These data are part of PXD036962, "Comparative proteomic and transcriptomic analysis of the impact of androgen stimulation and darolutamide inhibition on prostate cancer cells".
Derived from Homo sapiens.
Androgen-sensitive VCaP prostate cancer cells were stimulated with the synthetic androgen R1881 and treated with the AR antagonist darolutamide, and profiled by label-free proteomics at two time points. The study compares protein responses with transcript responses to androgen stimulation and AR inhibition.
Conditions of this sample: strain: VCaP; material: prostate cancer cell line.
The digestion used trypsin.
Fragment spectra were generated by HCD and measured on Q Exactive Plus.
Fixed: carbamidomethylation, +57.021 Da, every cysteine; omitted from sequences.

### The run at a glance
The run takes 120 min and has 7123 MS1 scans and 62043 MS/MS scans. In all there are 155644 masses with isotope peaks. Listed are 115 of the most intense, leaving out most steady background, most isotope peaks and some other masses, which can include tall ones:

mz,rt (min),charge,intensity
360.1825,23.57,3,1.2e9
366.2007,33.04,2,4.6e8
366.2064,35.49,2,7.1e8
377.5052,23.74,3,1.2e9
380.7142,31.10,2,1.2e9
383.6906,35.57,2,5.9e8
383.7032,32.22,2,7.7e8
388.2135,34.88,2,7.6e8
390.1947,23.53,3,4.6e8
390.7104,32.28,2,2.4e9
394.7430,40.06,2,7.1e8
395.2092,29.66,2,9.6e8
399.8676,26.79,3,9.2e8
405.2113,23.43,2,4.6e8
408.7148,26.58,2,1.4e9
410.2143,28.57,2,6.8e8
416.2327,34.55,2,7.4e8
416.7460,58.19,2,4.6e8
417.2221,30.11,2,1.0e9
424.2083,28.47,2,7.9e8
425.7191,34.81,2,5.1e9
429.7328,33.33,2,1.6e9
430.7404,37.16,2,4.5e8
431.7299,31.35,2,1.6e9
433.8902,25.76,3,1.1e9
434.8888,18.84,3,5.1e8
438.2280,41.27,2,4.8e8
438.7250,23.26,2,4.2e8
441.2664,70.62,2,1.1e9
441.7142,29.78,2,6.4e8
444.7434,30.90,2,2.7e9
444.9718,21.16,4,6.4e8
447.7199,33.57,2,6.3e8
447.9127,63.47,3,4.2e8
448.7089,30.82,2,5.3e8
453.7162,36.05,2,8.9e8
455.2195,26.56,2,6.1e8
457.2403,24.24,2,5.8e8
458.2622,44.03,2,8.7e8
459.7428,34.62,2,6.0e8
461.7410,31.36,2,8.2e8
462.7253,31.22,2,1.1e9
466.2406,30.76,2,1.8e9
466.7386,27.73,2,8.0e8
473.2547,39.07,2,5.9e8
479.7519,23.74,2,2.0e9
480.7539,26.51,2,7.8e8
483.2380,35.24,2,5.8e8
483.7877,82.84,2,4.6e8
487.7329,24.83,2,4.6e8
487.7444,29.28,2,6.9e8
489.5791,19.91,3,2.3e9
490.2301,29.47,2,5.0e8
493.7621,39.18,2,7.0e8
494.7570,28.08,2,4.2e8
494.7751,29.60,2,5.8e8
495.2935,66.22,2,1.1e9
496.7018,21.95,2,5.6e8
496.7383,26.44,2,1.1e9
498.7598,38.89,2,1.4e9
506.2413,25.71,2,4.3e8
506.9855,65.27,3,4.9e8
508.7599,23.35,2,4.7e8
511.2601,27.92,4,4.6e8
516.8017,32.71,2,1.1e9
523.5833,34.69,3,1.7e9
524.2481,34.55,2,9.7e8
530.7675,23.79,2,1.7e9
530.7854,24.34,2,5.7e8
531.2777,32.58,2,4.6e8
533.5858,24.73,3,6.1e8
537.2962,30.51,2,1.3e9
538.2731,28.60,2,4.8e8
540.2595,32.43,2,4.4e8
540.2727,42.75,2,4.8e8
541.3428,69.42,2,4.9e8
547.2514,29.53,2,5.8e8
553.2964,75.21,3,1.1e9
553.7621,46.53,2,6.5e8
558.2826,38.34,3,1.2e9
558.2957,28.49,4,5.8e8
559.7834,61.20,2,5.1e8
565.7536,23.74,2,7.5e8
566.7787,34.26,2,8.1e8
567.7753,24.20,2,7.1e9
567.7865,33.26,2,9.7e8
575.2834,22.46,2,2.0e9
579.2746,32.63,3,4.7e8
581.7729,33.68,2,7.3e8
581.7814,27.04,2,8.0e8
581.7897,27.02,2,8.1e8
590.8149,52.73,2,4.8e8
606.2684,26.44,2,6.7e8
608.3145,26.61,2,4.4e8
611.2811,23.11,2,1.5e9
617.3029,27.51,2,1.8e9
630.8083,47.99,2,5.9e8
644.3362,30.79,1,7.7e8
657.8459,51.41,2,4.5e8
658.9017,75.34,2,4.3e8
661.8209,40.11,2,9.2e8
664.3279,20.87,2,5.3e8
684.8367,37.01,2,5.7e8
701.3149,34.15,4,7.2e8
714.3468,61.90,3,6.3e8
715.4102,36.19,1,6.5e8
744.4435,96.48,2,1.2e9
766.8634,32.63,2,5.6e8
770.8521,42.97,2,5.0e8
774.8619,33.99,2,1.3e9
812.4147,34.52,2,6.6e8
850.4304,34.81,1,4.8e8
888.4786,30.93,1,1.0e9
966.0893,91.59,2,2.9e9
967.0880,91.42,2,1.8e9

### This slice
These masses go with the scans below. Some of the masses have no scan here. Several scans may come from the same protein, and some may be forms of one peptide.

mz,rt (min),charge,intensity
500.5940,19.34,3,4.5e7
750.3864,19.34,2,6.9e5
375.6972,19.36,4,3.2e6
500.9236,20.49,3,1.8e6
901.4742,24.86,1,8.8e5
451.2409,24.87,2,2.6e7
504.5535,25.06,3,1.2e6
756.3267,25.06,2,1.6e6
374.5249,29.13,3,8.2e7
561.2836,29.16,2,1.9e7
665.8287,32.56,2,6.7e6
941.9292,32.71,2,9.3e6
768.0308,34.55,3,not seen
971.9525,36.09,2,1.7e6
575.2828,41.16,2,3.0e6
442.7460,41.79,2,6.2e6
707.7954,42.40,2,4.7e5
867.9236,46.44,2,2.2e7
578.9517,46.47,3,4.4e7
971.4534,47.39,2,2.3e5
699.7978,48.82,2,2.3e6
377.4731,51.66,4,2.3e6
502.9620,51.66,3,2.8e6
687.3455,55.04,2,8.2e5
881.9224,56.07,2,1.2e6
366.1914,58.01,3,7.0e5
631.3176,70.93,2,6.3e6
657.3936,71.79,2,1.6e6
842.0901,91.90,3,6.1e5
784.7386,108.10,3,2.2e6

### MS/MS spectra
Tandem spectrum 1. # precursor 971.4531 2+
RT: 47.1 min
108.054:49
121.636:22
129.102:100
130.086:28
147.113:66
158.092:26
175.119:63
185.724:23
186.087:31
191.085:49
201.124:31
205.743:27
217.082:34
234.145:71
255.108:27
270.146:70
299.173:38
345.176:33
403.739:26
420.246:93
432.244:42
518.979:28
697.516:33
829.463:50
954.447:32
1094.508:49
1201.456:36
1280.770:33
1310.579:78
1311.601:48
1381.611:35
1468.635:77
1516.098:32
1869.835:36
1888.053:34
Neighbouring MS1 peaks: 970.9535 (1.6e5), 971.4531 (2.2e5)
Interpretation: no peptide assigned

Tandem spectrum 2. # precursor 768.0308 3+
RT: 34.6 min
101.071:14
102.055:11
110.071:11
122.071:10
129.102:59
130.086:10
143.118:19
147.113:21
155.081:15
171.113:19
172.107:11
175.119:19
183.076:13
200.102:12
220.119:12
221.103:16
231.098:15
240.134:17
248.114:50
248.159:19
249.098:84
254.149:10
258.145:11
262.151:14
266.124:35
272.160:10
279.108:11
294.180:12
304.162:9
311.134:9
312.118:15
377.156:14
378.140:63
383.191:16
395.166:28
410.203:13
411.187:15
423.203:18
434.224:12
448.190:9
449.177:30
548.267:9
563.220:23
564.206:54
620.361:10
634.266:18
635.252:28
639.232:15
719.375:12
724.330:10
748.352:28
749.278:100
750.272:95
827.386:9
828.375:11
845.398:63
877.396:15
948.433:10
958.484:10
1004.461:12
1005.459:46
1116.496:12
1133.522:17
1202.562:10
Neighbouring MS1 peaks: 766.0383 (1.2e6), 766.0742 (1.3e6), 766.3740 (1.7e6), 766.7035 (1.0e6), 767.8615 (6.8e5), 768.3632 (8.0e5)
Interpretation: QAEVAN[Deamidated]QETKEDLPAENGETK (40%) or QAEVANQETKEDLPAENGETK isolated at M+1 (35%) or QAEVANQ[Deamidated]ETKEDLPAENGETK (10%)
From: Non-histone chromosomal protein HMG-14 (HMGN1, P05114)
Peaks accounted for, assuming the first: 101.07 a1; 102.06 imm(E); 129.10 y1-H2O; 130.09 y1-NH3; 147.11 y1; 172.11 a2; 183.08 b2-NH3; 200.10 b2; 248.16 y2; 266.12 y5-NH3^2; 311.13 b3-H2O; 312.12 b3-NH3; 410.20 b4-H2O; 411.19 b4-NH3; 423.20 y8^2; 434.22 y4; 548.27 y5; 724.33 b7-H2O; 748.35 y7; 827.39 y8-H2O; 828.38 y8-NH3; 845.40 y8; 958.48 y9; 1202.56 y11

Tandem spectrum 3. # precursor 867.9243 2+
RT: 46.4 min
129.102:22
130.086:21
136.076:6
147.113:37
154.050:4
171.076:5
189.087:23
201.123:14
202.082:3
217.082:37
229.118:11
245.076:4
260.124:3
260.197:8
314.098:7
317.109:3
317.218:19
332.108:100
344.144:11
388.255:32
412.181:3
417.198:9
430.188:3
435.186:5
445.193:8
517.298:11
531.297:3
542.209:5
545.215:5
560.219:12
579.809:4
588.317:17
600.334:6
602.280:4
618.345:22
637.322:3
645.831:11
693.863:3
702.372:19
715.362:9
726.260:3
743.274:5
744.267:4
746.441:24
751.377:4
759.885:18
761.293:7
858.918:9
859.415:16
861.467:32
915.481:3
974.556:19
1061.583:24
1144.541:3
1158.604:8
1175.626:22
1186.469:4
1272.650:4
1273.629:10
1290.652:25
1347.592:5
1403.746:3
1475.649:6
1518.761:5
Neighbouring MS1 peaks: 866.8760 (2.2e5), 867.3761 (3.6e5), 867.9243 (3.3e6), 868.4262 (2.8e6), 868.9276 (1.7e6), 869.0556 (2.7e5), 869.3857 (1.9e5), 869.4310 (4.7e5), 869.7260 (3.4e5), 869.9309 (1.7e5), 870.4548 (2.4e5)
Interpretation: SEDLDNSIDKTEAGIK (99%)
From: Structural maintenance of chromosomes protein 3 (SMC3, Q9UQE7)
Peaks accounted for: 129.10 y1-H2O; 130.09 y1-NH3; 147.11 y1; 189.09 a2; 201.12 internal-SI; 202.08 internal-NS; 217.08 b2; 229.12 internal-DL; 245.08 internal-ED; 260.20 y2; 314.10 b3-H2O; 317.11 internal-DNS; 317.22 y3; 332.11 b3; 344.14 internal-DLD; 388.26 y4; 417.20 a4; 445.19 b4; 517.30 y5; 531.30 y10^2; 542.21 b5-H2O; 560.22 b5; 579.81 y11-NH3^2; 588.32 y11^2; 600.33 y6-H2O; 618.35 y6; 637.32 y12-NH3^2; 645.83 y12^2; 693.86 y13-NH3^2; 702.37 y13^2; 744.27 b7-NH3; 746.44 y7; 751.38 y14-NH3^2; 759.89 y14^2; 761.29 b7; 858.92 precursor-H2O^2; 859.42 precursor-NH3^2; 861.47 y8; 974.56 y9; 1061.58 y10; 1158.60 y11-NH3; 1175.63 y11; 1272.65 y12-H2O; 1273.63 y12-NH3; 1290.65 y12; 1347.59 b12; 1403.75 y13; 1475.65 b14; 1518.76 y14

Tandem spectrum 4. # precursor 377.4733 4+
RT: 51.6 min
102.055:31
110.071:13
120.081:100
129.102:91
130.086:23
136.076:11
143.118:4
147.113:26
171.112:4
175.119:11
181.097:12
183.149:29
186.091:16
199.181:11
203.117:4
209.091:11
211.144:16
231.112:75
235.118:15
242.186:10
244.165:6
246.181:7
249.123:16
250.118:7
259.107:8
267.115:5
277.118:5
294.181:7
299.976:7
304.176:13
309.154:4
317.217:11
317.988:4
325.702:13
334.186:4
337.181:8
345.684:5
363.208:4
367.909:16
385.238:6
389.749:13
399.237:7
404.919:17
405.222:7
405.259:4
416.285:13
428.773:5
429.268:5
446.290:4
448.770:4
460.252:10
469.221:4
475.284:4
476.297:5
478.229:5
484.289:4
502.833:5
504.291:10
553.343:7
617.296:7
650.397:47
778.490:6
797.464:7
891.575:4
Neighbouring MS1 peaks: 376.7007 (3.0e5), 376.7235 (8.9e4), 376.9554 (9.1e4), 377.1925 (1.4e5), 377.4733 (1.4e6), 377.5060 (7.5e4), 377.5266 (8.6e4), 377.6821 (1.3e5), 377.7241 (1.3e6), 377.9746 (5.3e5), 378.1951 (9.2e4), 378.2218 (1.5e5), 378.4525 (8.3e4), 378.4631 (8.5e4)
Interpretation: EFEPLLKPHVAVK (99%)
From: UDP-N-acetylhexosamine pyrophosphorylase-like protein 1 (UAP1L1, Q3KQV9)
Peaks accounted for: 102.06 a1; 110.07 imm(H); 120.08 imm(F); 129.10 y1-H2O; 130.09 y1-NH3; 143.12 internal-VA-CO; 147.11 y1; 171.11 internal-VA; 183.15 internal-PL-CO; 211.14 internal-PL; 235.12 internal-PH; 242.19 internal-LK; 246.18 y2; 249.12 a2; 259.11 b2-H2O; 277.12 b2; 317.22 y3; 325.70 y6^2; 334.19 internal-PHV; 367.91 y10^3; 389.75 y7^2; 405.22 internal-PHVA; 416.29 y4; 446.29 y8^2; 476.30 internal-LKPH; 502.83 y9^2; 504.29 internal-PHVAV; 553.34 y5; 650.40 y6; 778.49 y7; 891.58 y8

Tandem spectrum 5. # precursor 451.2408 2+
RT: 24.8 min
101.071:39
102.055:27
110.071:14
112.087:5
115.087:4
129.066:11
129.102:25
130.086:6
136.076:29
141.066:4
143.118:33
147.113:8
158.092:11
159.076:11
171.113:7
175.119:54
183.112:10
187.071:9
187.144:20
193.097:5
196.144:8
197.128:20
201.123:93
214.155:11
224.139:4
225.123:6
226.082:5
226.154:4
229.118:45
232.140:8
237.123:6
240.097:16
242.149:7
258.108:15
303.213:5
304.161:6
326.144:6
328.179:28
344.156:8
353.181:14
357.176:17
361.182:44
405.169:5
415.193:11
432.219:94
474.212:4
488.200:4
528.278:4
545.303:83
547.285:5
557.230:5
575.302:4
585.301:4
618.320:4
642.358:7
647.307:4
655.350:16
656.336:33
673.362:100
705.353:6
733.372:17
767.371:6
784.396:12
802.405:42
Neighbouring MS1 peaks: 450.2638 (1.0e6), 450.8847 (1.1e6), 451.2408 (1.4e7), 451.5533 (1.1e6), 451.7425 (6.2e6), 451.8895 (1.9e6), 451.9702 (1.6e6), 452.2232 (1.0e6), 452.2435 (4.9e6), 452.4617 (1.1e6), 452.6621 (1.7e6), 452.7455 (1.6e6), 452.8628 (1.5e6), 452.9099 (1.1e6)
Interpretation: VEQLAGER (99%)
From: UDP-N-acetylhexosamine pyrophosphorylase-like protein 1 (UAP1L1, Q3KQV9)
Peaks accounted for: 101.07 imm(Q); 102.06 imm(E); 112.09 imm(R-NH3); 129.07 internal-AG; 158.09 y1-NH3; 159.08 internal-GE-CO; 175.12 y1; 187.07 internal-GE; 201.12 a2; 214.16 internal-QL-CO; 229.12 b2; 240.10 internal-EQ-H2O; 242.15 internal-QL; 258.11 internal-EQ; 304.16 y2; 328.18 y6-H2O^2; 344.16 y3-NH3; 357.18 b3; 361.18 y3; 415.19 y4-NH3; 432.22 y4; 528.28 y5-NH3; 545.30 y5; 655.35 y6-H2O; 656.34 y6-NH3; 673.36 y6; 784.40 y7-H2O; 802.41 y7

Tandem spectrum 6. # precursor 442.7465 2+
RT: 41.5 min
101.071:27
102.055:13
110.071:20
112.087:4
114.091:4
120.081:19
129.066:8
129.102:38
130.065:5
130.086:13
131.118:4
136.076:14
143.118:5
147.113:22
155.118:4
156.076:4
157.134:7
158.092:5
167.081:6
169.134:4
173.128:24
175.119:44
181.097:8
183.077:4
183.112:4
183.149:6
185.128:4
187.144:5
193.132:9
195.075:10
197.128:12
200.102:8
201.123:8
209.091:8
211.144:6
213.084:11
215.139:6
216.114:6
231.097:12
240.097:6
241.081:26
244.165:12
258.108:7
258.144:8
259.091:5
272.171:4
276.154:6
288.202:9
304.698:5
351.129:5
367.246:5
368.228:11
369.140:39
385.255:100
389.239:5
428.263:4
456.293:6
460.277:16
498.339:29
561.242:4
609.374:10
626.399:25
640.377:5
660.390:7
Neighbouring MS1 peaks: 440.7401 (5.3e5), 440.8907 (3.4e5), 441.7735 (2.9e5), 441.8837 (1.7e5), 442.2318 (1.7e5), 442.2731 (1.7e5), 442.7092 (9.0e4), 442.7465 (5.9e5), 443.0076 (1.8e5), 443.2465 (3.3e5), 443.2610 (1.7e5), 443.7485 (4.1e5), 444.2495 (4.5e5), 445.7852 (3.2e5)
Interpretation: EEQLPLR (99%)
From: SH2 domain-containing protein 4A (SH2D4A, Q9H788)
Peaks accounted for: 101.07 imm(Q); 102.06 a1; 112.09 imm(R-NH3); 158.09 y1-NH3; 175.12 y1; 183.15 internal-LP-CO; 211.14 internal-LP; 231.10 a2; 240.10 internal-EQ-H2O; 241.08 b2-H2O; 258.11 internal-EQ; 259.09 b2; 288.20 y2; 367.25 y3-H2O; 368.23 y3-NH3; 369.14 b3-H2O; 385.26 y3; 498.34 y4; 609.37 y5-NH3; 626.40 y5

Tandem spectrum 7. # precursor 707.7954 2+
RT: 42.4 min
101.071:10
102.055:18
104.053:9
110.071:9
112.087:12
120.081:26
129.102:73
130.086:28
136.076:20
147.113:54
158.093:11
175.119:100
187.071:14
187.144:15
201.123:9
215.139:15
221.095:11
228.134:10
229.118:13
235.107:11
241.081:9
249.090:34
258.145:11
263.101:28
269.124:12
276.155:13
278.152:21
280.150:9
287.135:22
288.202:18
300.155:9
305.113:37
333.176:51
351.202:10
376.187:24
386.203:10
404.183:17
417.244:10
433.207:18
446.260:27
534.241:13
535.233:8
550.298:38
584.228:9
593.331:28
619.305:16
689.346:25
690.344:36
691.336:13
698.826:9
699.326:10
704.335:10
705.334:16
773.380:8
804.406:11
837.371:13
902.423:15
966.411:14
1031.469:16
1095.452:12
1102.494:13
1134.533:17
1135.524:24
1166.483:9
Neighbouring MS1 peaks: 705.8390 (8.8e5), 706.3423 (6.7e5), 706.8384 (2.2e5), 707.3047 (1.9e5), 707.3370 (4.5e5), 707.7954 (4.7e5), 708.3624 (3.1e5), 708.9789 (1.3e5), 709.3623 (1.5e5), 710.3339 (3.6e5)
Interpretation: M[Oxidation]TAEEM[Oxidation]ASDELR (99%)
From: Transcription elongation factor A protein 3 (TCEA3, O75764)
Peaks accounted for: 102.06 imm(E); 104.05 imm(M); 112.09 imm(R-NH3); 158.09 y1-NH3; 175.12 y1; 221.10 a2; 249.09 b2; 288.20 y2; 417.24 y3; 619.31 y5; 690.34 y6; 773.38 y7-CH4SO; 837.37 y7; 902.42 y8-CH4SO; 966.41 y8; 1095.45 y9; 1102.49 y10-CH4SO; 1166.48 y10

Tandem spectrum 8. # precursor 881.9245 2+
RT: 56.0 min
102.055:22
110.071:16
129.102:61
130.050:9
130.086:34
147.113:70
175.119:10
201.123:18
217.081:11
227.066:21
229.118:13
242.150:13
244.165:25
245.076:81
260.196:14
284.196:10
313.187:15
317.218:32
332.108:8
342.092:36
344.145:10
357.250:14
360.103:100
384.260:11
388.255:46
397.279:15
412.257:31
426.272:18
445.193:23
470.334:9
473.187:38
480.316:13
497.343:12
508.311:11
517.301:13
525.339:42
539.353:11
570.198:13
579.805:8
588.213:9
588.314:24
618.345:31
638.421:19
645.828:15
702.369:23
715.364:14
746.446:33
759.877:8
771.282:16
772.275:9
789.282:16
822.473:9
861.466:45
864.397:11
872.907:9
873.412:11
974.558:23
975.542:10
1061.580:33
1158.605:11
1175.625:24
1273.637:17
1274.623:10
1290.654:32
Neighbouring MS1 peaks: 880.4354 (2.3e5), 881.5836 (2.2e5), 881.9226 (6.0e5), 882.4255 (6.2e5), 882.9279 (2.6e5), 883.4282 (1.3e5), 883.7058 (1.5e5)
Against scan 3, the neutral mass is about 28.00 Da heavier. Shared peaks include scan 3's y9, y10, y11, y11^2, y12, y12^2, y13^2 and y14^2. Moved by the same mass: scan 3's b2 to 245.08, b3 to 360.10, b4 to 473.19, b5 to 588.21, b7 to 789.28.
Interpretation: [Formyl]-SEDLDNSIDKTEAGIK (90%)
From: Structural maintenance of chromosomes protein 3 (SMC3, Q9UQE7)
Peaks accounted for: 102.06 imm(E); 129.10 y1-H2O; 130.09 y1-NH3; 147.11 y1; 201.12 internal-SI; 217.08 a2; 227.07 b2-H2O; 229.12 internal-DL; 242.15 internal-AGI; 245.08 b2; 260.20 y2; 317.22 y3; 332.11 a3; 342.09 b3-H2O; 344.15 internal-DLD; 360.10 b3; 388.26 y4; 445.19 a4; 473.19 b4; 517.30 y5; 570.20 b5-H2O; 579.81 y11-NH3^2; 588.21 b5; 588.31 y11^2; 618.35 y6; 645.83 y12^2; 702.37 y13^2; 746.45 y7; 759.88 y14^2; 771.28 b7-H2O; 789.28 b7; 861.47 y8; 872.91 precursor-H2O^2; 873.41 precursor-NH3^2; 974.56 y9; 1061.58 y10; 1158.61 y11-NH3; 1175.63 y11; 1273.64 y12-NH3; 1290.65 y12

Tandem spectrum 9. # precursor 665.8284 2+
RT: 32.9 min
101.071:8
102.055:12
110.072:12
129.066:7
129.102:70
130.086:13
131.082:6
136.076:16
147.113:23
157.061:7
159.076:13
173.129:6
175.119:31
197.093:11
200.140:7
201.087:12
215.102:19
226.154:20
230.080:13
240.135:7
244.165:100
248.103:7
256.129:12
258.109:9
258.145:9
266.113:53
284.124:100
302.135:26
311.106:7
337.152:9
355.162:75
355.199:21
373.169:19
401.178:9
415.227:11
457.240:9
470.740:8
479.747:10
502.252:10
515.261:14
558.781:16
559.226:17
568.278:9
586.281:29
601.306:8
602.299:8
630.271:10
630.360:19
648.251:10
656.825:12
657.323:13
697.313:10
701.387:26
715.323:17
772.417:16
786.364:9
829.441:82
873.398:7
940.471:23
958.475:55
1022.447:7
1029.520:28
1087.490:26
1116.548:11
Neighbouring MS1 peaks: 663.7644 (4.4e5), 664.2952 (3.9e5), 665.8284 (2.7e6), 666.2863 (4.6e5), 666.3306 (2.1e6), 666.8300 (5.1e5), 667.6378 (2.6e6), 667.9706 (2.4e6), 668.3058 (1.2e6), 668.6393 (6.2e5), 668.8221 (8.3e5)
Interpretation: [Formyl]-VSSAEGAAKEEPK (90%)
From: Non-histone chromosomal protein HMG-14 (HMGN1, P05114)
Peaks accounted for: 101.07 internal-GA-CO; 102.06 imm(E); 129.07 internal-GA; 129.10 y1-H2O; 130.09 y1-NH3; 131.08 internal-SA-CO; 147.11 y1; 159.08 internal-SA; 197.09 b2-H2O; 200.14 internal-AK; 201.09 internal-AE; 215.10 b2; 226.15 y2-H2O; 240.14 internal-KE-H2O; 244.17 y2; 258.11 internal-AEG; 258.15 internal-KE; 284.12 b3-H2O; 302.14 b3; 355.16 b4-H2O; 355.20 y3-H2O; 373.17 b4; 415.23 y8^2; 470.74 y9-H2O^2; 479.75 y9^2; 502.25 y4; 515.26 y10^2; 558.78 y11^2; 559.23 b6; 602.30 y12^2; 630.27 b7; 656.83 precursor-H2O^2; 657.32 precursor-NH3^2; 701.39 y6; 772.42 y7; 829.44 y8; 940.47 y9-H2O; 958.48 y9; 1029.52 y10; 1087.49 b11; 1116.55 y11

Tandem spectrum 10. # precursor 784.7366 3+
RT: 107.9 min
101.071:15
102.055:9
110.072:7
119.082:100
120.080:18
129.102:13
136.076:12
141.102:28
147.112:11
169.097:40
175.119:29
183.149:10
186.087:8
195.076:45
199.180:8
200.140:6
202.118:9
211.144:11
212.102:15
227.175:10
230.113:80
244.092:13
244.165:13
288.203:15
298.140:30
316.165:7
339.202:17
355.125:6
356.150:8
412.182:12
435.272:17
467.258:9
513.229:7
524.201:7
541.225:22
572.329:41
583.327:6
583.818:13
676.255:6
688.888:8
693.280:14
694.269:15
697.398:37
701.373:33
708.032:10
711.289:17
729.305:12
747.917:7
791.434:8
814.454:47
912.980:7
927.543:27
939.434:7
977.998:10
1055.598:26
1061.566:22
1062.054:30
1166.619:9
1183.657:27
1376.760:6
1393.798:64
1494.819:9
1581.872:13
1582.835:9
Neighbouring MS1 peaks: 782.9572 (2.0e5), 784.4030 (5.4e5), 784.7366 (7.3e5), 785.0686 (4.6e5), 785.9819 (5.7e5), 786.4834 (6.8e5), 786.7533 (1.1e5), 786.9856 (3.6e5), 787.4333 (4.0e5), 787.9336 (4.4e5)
Interpretation: TQPAENESTPIQQLLEHFLR isolated at M+1 (60%) or TQPAEN[Deamidated]ESTPIQQLLEHFLR (20%)
From: Bromodomain-containing protein 9 (BRD9, Q9H8M2), if the peptide is right
Peaks accounted for, assuming the first: 101.07 imm(Q); 102.06 imm(E); 110.07 imm(H); 120.08 imm(F); 141.10 internal-PA-CO; 169.10 internal-PA; 175.12 y1; 183.15 internal-PI-CO; 199.18 internal-LL-CO; 202.12 a2; 211.14 internal-PI; 212.10 b2-H2O; 227.18 internal-LL; 230.11 b2; 244.09 internal-EN; 288.20 y2; 298.14 internal-PAE; 339.20 internal-PIQ; 412.18 internal-PAEN; 435.27 y3; 467.26 internal-PIQQ; 541.23 internal-PAENE; 572.33 y4; 583.33 y9-H2O^2; 583.82 y9-NH3^2; 688.89 y11-NH3^2; 697.40 y11^2; 701.37 y5; 708.03 y18^3; 747.92 y12^2; 791.43 y13^2; 814.45 y6; 912.98 y15^2; 927.54 y7; 1055.60 y8; 1166.62 y9-NH3; 1183.66 y9; 1376.76 y11-NH3; 1393.80 y11; 1581.87 y13

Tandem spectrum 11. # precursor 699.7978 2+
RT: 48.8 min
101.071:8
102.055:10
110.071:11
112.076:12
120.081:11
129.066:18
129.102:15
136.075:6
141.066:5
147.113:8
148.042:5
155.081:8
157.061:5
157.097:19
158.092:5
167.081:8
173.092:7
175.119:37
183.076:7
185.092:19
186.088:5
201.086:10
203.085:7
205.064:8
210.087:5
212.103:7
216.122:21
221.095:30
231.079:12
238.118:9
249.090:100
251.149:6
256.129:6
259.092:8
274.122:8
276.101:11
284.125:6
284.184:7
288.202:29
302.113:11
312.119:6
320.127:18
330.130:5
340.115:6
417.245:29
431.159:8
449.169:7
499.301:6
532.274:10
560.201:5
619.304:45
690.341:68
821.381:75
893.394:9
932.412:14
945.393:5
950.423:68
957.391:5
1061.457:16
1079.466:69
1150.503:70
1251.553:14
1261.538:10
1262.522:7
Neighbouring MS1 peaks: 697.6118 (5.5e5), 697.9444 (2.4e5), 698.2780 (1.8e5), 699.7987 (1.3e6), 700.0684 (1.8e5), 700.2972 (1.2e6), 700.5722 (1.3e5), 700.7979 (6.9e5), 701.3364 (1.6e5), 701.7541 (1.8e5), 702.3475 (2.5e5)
Against scan 7, the neutral mass is about 16.00 Da lighter. Shared peaks include that scan's b2, y1, y2, y3, y5 and y6. Moved by the same mass: scan 7's y7 to 821.38, y8 to 950.42, y9 to 1079.47, y10 to 1150.50.
Interpretation: M[Oxidation]TAEEMASDELR (99%)
From: Transcription elongation factor A protein 3 (TCEA3, O75764)
Peaks accounted for: 102.06 imm(E); 155.08 internal-TA-H2O; 158.09 y1-NH3; 173.09 internal-TA; 175.12 y1; 183.08 internal-AE-H2O; 185.09 b2-CH4SO; 201.09 internal-AE; 203.09 internal-MA; 221.10 a2; 231.08 b2-H2O; 249.09 b2; 256.13 b3-CH4SO; 259.09 internal-EE; 288.20 y2; 302.11 b3-H2O; 312.12 internal-AEE-H2O; 320.13 b3; 330.13 internal-AEE; 417.25 y3; 431.16 b4-H2O; 449.17 b4; 532.27 y4; 560.20 b5-H2O; 619.30 y5; 690.34 y6; 821.38 y7; 932.41 y8-H2O; 950.42 y8; 1061.46 y9-H2O; 1079.47 y9; 1150.50 y10; 1251.55 y11

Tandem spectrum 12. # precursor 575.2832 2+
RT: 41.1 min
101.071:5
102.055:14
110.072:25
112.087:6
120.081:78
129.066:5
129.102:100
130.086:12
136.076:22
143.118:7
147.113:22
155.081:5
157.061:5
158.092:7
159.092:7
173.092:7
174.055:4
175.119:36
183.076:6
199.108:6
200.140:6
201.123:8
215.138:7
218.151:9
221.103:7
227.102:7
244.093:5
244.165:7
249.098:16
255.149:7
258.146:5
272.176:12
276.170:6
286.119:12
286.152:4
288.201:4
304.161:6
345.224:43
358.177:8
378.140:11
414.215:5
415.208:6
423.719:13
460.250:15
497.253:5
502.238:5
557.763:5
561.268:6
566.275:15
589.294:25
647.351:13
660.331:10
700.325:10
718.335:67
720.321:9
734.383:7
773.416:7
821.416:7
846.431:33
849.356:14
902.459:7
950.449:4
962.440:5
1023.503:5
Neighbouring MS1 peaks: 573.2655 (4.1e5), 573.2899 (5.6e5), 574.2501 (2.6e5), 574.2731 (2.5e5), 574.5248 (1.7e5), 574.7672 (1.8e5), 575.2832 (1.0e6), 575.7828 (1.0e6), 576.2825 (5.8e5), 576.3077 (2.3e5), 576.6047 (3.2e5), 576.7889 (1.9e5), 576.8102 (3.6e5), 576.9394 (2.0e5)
Interpretation: [Formyl]-QFKEEDGLR (90%)
From: Vesicle-associated membrane protein-associated protein B/C (VAPB, O95292)
Peaks accounted for: 101.07 imm(Q); 102.06 imm(E); 112.09 imm(R-NH3); 120.08 imm(F); 129.07 a1; 157.06 b1; 158.09 y1-NH3; 175.12 y1; 258.15 internal-KE; 276.17 internal-FK; 286.12 b2-H2O; 288.20 y2; 345.22 y3; 414.22 b3-H2O; 415.21 y7-NH3^2; 423.72 y7^2; 460.25 y4; 497.25 y8^2; 561.27 b4; 566.28 precursor-H2O^2; 589.29 y5; 700.33 y6-H2O; 718.34 y6; 846.43 y7

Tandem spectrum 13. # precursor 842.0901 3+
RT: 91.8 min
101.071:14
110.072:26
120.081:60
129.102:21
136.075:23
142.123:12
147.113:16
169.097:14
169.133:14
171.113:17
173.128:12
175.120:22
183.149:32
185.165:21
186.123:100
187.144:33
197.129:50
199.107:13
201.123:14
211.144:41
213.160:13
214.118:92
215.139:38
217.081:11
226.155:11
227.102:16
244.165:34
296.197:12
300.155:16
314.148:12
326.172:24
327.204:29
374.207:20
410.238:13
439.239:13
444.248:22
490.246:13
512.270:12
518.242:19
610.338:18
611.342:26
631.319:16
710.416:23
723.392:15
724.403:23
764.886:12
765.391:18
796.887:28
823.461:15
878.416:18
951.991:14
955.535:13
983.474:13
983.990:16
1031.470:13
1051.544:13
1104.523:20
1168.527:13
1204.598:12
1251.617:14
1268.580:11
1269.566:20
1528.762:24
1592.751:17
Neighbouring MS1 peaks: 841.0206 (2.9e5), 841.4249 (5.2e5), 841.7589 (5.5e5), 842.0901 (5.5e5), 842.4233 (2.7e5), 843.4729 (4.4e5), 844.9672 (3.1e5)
Interpretation: NVITEPIYPEVVHMFAVNM[Oxidation]FR isolated at M+2 (45%) or NVITEPIYPEVVHM[Oxidation]FAVNMFR isolated at M+2 (45%)
From: Serine/threonine-protein phosphatase 2A 56 kDa regulatory subunit gamma isoform (PPP2R5C, Q13362)
Peaks accounted for, assuming the first: 110.07 imm(H); 120.08 imm(F); 136.08 imm(Y); 175.12 y1; 186.12 a2; 214.12 b2; 327.20 b3; 374.21 internal-PIY; 410.24 b4-H2O; 764.89 y13-CH4SO^2; 765.39 y13-CH4SO^2 13C; 796.89 y13^2; 878.42 y14^2; 983.47 y16^2; 1031.47 y8; 1168.53 y9; 1204.60 y20^2; 1528.76 y13-CH4SO; 1592.75 y13

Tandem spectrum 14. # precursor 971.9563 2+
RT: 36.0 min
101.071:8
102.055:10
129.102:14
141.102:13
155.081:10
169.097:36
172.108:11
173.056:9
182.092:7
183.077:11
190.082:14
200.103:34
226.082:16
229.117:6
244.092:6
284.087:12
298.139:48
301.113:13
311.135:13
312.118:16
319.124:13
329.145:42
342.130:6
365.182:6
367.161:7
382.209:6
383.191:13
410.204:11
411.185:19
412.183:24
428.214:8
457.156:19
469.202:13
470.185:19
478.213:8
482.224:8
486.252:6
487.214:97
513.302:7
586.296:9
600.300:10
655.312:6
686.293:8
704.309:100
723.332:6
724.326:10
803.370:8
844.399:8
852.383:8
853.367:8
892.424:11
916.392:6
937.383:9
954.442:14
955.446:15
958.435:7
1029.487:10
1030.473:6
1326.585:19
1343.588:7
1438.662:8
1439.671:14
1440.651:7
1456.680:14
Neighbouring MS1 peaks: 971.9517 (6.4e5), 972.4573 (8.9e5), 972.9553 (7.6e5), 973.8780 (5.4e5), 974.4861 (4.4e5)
Interpretation: QAEVANQETKEDLPAENG (90%)
From: Non-histone chromosomal protein HMG-14 (HMGN1, P05114)
Peaks accounted for: 101.07 a1; 102.06 imm(E); 141.10 internal-PA-CO; 169.10 internal-PA; 172.11 a2; 173.06 y2-NH3; 182.09 b2-H2O; 183.08 b2-NH3; 190.08 y2; 200.10 b2; 226.08 internal-EN-H2O; 229.12 internal-EV; 244.09 internal-EN; 298.14 internal-PAE; 301.11 y3-H2O; 311.14 b3-H2O; 312.12 b3-NH3; 319.12 y3; 329.15 b3; 410.20 b4-H2O; 411.19 b4-NH3; 412.18 internal-PAEN; 428.21 b4; 469.20 y5-H2O; 470.19 y5-NH3; 482.22 b5-NH3; 486.25 internal-KEDL; 487.21 y5; 600.30 y6; 724.33 b7-NH3; 852.38 b8-H2O; 853.37 b8-NH3; 954.44 y9-H2O; 955.45 y9-H2O 13C; 1326.59 b12-NH3; 1439.67 b13-NH3; 1456.68 b13

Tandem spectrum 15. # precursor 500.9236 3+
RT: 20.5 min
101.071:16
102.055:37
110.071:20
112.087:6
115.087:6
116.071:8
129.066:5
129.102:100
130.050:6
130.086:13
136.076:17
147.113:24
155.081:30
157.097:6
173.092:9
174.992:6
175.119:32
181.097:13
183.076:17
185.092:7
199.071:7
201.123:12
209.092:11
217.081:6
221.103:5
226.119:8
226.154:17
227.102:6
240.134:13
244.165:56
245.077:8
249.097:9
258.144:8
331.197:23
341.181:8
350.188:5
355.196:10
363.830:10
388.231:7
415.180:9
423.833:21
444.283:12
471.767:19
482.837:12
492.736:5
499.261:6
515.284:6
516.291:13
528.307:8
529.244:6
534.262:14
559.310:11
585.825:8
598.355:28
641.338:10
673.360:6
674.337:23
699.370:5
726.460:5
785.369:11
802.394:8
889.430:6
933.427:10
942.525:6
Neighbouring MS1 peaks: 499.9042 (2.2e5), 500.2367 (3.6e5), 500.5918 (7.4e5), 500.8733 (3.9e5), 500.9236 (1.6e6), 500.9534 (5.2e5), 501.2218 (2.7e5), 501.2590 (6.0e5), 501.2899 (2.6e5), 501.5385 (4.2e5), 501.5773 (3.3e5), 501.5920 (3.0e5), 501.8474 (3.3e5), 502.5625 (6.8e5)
Interpretation: KKEEPSQN[Deamidated]DISPK (98%)
From: Nucleolar RNA helicase 2 (DDX21, Q9NR30)
Peaks accounted for: 101.07 imm(Q); 102.06 imm(E); 129.10 b2^2; 130.09 y1-NH3; 147.11 y1; 157.10 y3-H2O^2; 226.15 y2-H2O; 244.17 y2; 258.14 b4^2; 331.20 y3; 341.18 b6-H2O^2; 350.19 b6^2; 444.28 y4; 515.28 b4; 529.24 b9^2; 559.31 y5; 674.34 y6; 699.37 b6; 785.37 y7-NH3; 802.39 y7; 889.43 y8

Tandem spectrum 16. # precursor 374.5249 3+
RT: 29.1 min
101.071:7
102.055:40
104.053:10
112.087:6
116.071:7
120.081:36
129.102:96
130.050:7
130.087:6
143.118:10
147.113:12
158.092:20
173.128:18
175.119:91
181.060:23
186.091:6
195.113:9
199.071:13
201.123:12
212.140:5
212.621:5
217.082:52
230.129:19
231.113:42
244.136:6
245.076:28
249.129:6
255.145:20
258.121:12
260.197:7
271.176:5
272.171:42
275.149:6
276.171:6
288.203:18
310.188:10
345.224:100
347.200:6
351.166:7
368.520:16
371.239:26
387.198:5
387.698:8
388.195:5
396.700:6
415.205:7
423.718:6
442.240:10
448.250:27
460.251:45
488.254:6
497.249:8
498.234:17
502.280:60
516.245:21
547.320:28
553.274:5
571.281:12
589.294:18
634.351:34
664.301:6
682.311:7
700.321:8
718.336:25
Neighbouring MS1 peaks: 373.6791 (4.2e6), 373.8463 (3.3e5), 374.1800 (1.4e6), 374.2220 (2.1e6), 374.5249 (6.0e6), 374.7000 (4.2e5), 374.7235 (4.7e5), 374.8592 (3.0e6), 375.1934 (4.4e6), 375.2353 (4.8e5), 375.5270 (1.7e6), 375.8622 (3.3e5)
Against scan 12, the neutral mass is about 28.00 Da lighter. Recurring here: scan 12's y1, y2, y3, y4, y5, y6, y7^2 and y8^2.
Interpretation: QFKEEDGLR (99%)
From: Vesicle-associated membrane protein-associated protein B/C (VAPB, O95292)
Peaks accounted for: 101.07 a1; 102.06 imm(E); 112.09 imm(R-NH3); 120.08 imm(F); 158.09 y1-NH3; 175.12 y1; 258.12 b2-H2O; 271.18 y2-NH3; 288.20 y2; 345.22 y3; 368.52 precursor-H2O^3; 387.20 b3-NH3; 415.21 y7-NH3^2; 423.72 y7^2; 442.24 y4-H2O; 460.25 y4; 497.25 y8^2; 516.25 b4-NH3; 571.28 y5-H2O; 589.29 y5; 700.32 y6-H2O; 718.34 y6

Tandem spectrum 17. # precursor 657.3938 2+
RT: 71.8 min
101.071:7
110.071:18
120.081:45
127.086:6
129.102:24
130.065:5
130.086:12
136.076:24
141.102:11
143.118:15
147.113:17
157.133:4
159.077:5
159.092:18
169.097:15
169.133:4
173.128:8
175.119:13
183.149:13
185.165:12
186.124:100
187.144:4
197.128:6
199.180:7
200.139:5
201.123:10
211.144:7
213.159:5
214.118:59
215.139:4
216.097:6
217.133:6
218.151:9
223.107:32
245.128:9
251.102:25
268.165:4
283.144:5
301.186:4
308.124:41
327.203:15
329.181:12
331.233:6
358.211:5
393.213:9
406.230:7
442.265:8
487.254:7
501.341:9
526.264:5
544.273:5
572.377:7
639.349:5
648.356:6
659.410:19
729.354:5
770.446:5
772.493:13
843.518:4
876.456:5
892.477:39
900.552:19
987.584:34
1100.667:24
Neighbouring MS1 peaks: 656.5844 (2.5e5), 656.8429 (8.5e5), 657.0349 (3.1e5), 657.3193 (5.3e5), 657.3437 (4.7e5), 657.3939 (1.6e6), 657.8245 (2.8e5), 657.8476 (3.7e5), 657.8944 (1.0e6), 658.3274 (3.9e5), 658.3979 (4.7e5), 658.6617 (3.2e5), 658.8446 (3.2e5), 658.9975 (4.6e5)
Interpretation: NVLSGAISAGLIAK (99%)
From: Transcription elongation factor A protein 3 (TCEA3, O75764)
Peaks accounted for: 129.10 y1-H2O; 130.09 y1-NH3; 147.11 y1; 159.08 internal-SA; 185.17 internal-VL-CO; 186.12 a2; 200.14 y2-H2O; 201.12 y2-NH3; 213.16 internal-VL; 214.12 b2; 216.10 internal-SGA; 218.15 y2; 327.20 b3; 329.18 internal-LSGA; 331.23 y3; 442.27 y10-NH3^2; 501.34 y5; 572.38 y6; 659.41 y7; 772.49 y8; 900.55 y10; 987.58 y11; 1100.67 y12

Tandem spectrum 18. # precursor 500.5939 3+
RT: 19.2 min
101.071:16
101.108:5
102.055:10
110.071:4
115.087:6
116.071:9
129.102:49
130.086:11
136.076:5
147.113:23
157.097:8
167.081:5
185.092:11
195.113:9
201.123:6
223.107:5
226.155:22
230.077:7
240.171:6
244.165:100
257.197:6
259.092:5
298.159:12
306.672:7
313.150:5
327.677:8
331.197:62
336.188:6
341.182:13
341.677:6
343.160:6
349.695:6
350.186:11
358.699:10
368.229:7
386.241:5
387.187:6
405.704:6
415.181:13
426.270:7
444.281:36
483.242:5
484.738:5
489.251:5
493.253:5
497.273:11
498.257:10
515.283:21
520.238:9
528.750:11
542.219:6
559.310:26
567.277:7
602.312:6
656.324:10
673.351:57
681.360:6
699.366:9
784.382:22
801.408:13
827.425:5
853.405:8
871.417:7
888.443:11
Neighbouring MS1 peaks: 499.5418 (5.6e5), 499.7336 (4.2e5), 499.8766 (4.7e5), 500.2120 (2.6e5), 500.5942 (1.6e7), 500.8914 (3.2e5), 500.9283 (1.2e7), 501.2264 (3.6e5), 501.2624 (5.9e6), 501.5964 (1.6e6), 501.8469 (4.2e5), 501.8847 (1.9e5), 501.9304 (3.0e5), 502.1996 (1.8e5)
Against scan 15, the neutral mass is about 0.99 Da lighter. Shared peaks include that scan's b4, b6, b6^2, y1, y2, y3, y4 and y5. Moved by the same mass, divided by the ion's charge: that scan's b9^2 to 528.75, y6 to 673.35, y7 to 801.41, y8 to 888.44.
Interpretation: KKEEPSQNDISPK (99%)
From: Nucleolar RNA helicase 2 (DDX21, Q9NR30)
Peaks accounted for: 101.07 imm(Q); 101.11 a1; 102.06 imm(E); 129.10 b2^2; 130.09 y1-NH3; 147.11 y1; 157.10 y3-H2O^2; 167.08 internal-PS-H2O; 185.09 internal-PS; 201.12 internal-IS; 226.16 y2-H2O; 230.08 internal-ND; 240.17 b2-NH3; 244.17 y2; 257.20 b2; 259.09 internal-EE; 298.16 b5-NH3^2; 306.67 b5^2; 313.15 internal-PSQ; 331.20 y3; 341.18 b6-H2O^2; 341.68 b6-NH3^2; 343.16 internal-NDI; 350.19 b6^2; 368.23 b3-H2O; 386.24 b3; 387.19 internal-KEE; 405.70 b7-NH3^2; 426.27 y4-H2O; 444.28 y4; 484.74 y9-NH3^2; 493.25 y9^2; 497.27 b4-H2O; 498.26 b4-NH3; 515.28 b4; 520.24 b9-NH3^2; 528.75 b9^2; 542.22 internal-PSQND; 559.31 y5; 656.32 y6-NH3; 673.35 y6; 681.36 b6-H2O; 699.37 b6; 784.38 y7-NH3; 801.41 y7; 827.43 b7; 871.42 y8-NH3; 888.44 y8

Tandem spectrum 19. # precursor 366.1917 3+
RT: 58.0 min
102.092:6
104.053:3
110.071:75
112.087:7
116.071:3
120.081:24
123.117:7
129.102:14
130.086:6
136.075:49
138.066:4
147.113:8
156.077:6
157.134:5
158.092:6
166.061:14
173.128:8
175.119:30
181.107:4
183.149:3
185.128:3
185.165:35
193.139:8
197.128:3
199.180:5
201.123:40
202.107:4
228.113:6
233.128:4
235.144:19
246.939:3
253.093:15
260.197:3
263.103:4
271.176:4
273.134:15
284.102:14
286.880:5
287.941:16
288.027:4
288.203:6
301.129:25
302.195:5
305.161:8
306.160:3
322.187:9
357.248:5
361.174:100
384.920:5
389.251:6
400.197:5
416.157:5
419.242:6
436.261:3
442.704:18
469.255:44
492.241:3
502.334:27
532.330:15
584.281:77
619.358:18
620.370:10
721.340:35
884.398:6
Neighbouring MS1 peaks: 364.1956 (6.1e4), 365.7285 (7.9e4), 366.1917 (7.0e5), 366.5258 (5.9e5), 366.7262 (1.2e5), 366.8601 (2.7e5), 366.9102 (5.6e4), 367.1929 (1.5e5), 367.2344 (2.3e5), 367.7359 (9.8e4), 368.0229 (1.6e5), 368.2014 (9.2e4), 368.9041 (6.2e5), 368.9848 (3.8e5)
Interpretation: LVYHDFFR (99%)
From: Elongator complex protein 5 (ELP5, Q8TE02)
Peaks accounted for: 110.07 imm(H); 112.09 imm(R-NH3); 120.08 imm(F); 136.08 imm(Y); 158.09 y1-NH3; 175.12 y1; 185.17 a2; 253.09 internal-HD; 263.10 internal-DF; 273.13 internal-YH-CO; 301.13 internal-YH; 305.16 y2-NH3; 322.19 y2; 361.17 y5^2; 400.20 internal-VYH; 416.16 internal-YHD; 442.70 y6^2; 469.26 y3; 492.24 y7^2; 584.28 y4; 721.34 y5; 884.40 y6

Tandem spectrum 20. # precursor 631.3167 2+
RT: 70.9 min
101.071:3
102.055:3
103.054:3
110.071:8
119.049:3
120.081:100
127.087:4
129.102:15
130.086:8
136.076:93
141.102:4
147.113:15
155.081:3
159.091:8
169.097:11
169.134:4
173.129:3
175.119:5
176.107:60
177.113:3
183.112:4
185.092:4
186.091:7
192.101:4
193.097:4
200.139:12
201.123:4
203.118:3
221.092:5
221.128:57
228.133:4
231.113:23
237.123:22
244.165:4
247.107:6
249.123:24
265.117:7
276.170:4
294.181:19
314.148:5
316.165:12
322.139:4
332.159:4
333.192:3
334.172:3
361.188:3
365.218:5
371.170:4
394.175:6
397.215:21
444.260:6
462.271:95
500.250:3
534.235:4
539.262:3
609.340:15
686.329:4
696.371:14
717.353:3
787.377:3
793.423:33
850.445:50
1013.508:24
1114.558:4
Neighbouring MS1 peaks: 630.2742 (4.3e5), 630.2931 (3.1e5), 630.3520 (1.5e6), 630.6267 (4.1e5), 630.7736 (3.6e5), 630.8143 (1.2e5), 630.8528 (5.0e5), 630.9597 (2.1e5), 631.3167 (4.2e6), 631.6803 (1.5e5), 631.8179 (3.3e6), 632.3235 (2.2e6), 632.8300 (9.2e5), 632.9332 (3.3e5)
Interpretation: FTYGPSFPAFK (99%)
From: Ral GTPase-activating protein subunit beta (RALGAPB, Q86X10)
Peaks accounted for: 120.08 imm(F); 127.09 internal-GP-CO; 129.10 y1-H2O; 130.09 y1-NH3; 136.08 imm(Y); 141.10 internal-PA-CO; 147.11 y1; 155.08 internal-GP; 169.10 internal-PA; 185.09 internal-PS; 193.10 internal-YG-CO; 221.09 internal-YG; 221.13 a2; 231.11 b2-H2O; 237.12 internal-TY-CO; 247.11 internal-TY-H2O; 249.12 b2; 265.12 internal-TY; 276.17 y2-H2O; 294.18 y2; 314.15 internal-PSF-H2O; 316.17 internal-FPA; 322.14 internal-TYG; 332.16 internal-PSF; 365.22 y3; 394.18 b3-H2O; 397.22 y7^2; 444.26 y4-H2O; 462.27 y4; 500.25 internal-PSFPA; 609.34 y5; 696.37 y6; 793.42 y7; 850.45 y8; 1013.51 y9; 1114.56 y10

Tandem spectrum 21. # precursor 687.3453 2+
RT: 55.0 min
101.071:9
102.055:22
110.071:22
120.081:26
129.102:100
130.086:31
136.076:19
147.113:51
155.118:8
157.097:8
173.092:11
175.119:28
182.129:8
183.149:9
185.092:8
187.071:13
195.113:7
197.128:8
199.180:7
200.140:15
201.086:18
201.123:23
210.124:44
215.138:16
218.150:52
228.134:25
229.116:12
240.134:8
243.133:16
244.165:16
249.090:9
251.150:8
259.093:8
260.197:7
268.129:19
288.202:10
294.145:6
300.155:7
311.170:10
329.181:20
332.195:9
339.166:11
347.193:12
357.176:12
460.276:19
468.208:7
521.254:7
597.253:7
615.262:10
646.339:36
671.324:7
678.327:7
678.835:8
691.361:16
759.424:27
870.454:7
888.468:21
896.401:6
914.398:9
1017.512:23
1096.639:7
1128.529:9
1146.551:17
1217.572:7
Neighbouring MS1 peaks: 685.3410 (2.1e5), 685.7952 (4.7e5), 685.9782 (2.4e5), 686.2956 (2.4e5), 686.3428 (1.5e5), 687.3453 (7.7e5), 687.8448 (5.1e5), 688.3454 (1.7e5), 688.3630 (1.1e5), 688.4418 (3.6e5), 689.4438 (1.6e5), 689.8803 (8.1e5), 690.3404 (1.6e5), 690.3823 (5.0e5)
Interpretation: [Formyl]-KAEEELGELEAK (90%)
From: Structural maintenance of chromosomes protein 3 (SMC3, Q9UQE7)
Peaks accounted for: 102.06 imm(E); 129.10 a1; 130.09 y1-NH3; 147.11 y1; 157.10 b1; 173.09 internal-AE-CO; 187.07 internal-GE; 200.14 a2; 201.09 internal-AE; 201.12 y2-NH3; 210.12 b2-H2O; 215.14 internal-EL-CO; 218.15 y2; 228.13 b2; 243.13 internal-EL; 259.09 internal-EE; 300.16 internal-ELG; 329.18 a3; 339.17 b3-H2O; 347.19 y3; 357.18 b3; 460.28 y4; 468.21 b4-H2O; 597.25 b5-H2O; 615.26 b5; 646.34 y6; 678.84 precursor-NH3^2; 759.42 y7; 870.45 y8-H2O; 888.47 y8; 896.40 b8-H2O; 1017.51 y9; 1146.55 y10

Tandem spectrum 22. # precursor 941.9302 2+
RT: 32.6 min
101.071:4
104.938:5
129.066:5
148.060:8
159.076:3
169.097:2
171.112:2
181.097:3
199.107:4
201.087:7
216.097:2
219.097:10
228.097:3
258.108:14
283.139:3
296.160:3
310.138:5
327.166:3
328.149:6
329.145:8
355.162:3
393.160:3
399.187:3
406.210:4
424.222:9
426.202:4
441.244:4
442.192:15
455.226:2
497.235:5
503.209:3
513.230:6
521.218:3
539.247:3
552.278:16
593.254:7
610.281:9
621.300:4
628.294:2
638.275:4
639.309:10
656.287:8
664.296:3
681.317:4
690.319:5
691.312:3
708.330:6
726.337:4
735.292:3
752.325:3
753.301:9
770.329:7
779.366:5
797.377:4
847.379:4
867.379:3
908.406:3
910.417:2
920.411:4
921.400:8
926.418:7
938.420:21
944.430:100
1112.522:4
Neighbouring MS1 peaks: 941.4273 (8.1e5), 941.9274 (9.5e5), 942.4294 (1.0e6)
Interpretation: no reliable match

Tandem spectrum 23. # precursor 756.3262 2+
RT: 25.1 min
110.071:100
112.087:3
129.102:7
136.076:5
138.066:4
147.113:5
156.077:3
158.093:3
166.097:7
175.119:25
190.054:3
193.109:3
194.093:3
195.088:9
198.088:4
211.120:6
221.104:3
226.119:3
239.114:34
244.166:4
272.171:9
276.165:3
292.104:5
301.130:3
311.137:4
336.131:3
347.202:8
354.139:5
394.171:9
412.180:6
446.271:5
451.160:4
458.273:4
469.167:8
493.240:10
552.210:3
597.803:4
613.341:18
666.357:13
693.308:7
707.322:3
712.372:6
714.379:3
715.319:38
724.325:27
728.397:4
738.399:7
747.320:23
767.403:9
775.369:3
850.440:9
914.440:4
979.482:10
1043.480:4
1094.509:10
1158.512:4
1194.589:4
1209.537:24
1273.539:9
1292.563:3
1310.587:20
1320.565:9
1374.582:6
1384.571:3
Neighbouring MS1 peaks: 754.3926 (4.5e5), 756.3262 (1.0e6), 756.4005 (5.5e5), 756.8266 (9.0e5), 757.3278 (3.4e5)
Interpretation: HTDDEM[Oxidation]TGYVATR (99%)
From: Mitogen-activated protein kinase 14 (MAPK14, Q16539)
Peaks accounted for: 110.07 imm(H); 112.09 imm(R-NH3); 136.08 imm(Y); 158.09 y1-NH3; 175.12 y1; 211.12 a2; 221.10 b2-H2O; 239.11 b2; 276.17 y2; 336.13 b3-H2O; 347.20 y3; 354.14 b3; 446.27 y4; 451.16 b4-H2O; 469.17 b4; 666.36 y6; 724.33 precursor-CH4SO^2; 747.32 precursor-H2O^2; 767.40 y7; 850.44 y8-CH4SO; 914.44 y8; 979.48 y9-CH4SO; 1043.48 y9; 1094.51 y10-CH4SO; 1158.51 y10; 1209.54 y11-CH4SO; 1273.54 y11; 1310.59 y12-CH4SO; 1374.58 y12

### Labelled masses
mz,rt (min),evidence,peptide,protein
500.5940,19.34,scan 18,KKEEPSQNDISPK,DDX21
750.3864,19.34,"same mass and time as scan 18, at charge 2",KKEEPSQNDISPK,DDX21
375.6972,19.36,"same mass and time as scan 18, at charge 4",KKEEPSQNDISPK,DDX21
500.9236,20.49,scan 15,KKEEPSQN[Deamidated]DISPK,DDX21
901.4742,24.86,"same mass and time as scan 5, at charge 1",VEQLAGER,UAP1L1
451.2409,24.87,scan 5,VEQLAGER,UAP1L1
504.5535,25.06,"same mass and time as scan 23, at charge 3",HTDDEM[Oxidation]TGYVATR,MAPK14
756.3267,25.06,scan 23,HTDDEM[Oxidation]TGYVATR,MAPK14
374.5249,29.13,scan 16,QFKEEDGLR,VAPB
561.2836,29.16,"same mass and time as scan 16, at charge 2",QFKEEDGLR,VAPB
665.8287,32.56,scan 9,[Formyl]-VSSAEGAAKEEPK,HMGN1
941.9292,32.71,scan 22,unknown,-
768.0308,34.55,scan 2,QAEVAN[Deamidated]QETKEDLPAENGETK (modification uncertain),HMGN1
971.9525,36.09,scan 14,QAEVANQETKEDLPAENG,HMGN1
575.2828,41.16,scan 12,[Formyl]-QFKEEDGLR,VAPB
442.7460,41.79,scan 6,EEQLPLR,SH2D4A
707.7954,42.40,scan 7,M[Oxidation]TAEEM[Oxidation]ASDELR,TCEA3
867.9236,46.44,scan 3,SEDLDNSIDKTEAGIK,SMC3
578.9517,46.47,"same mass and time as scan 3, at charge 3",SEDLDNSIDKTEAGIK,SMC3
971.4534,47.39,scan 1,unknown,-
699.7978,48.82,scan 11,M[Oxidation]TAEEMASDELR,TCEA3
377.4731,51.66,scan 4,EFEPLLKPHVAVK,UAP1L1
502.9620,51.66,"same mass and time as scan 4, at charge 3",EFEPLLKPHVAVK,UAP1L1
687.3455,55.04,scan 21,[Formyl]-KAEEELGELEAK,SMC3
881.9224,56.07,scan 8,[Formyl]-SEDLDNSIDKTEAGIK,SMC3
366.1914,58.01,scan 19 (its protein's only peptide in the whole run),LVYHDFFR,ELP5 (rests on one peptide)
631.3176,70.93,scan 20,FTYGPSFPAFK,RALGAPB
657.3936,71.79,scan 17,NVLSGAISAGLIAK,TCEA3
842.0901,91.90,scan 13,NVITEPIYPEVVHMFAVNM[Oxidation]FR isolated at M+2 (site uncertain),PPP2R5C
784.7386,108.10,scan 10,TQPAENESTPIQQLLEHFLR isolated at M+1 (uncertain),"BRD9, if the peptide is right"

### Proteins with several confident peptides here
- Scans 2, 9 and 14: 3 peptides of Non-histone chromosomal protein HMG-14 (HMGN1, P05114). These scans cover residues 6-18 and 62-82 of its 100 residues.
- Scans 3, 8 and 21: 2 peptides of Structural maintenance of chromosomes protein 3 (SMC3, Q9UQE7). These scans cover residues 684-695 and 880-895 of its 1217 residues.
- Scans 4 and 5: 2 peptides of UDP-N-acetylhexosamine pyrophosphorylase-like protein 1 (UAP1L1, Q3KQV9). These scans cover residues 149-156 and 347-359 of its 507 residues.
- Scans 7, 11 and 17: 2 peptides of Transcription elongation factor A protein 3 (TCEA3, O75764). These scans cover residues 256-281 of its 348 residues.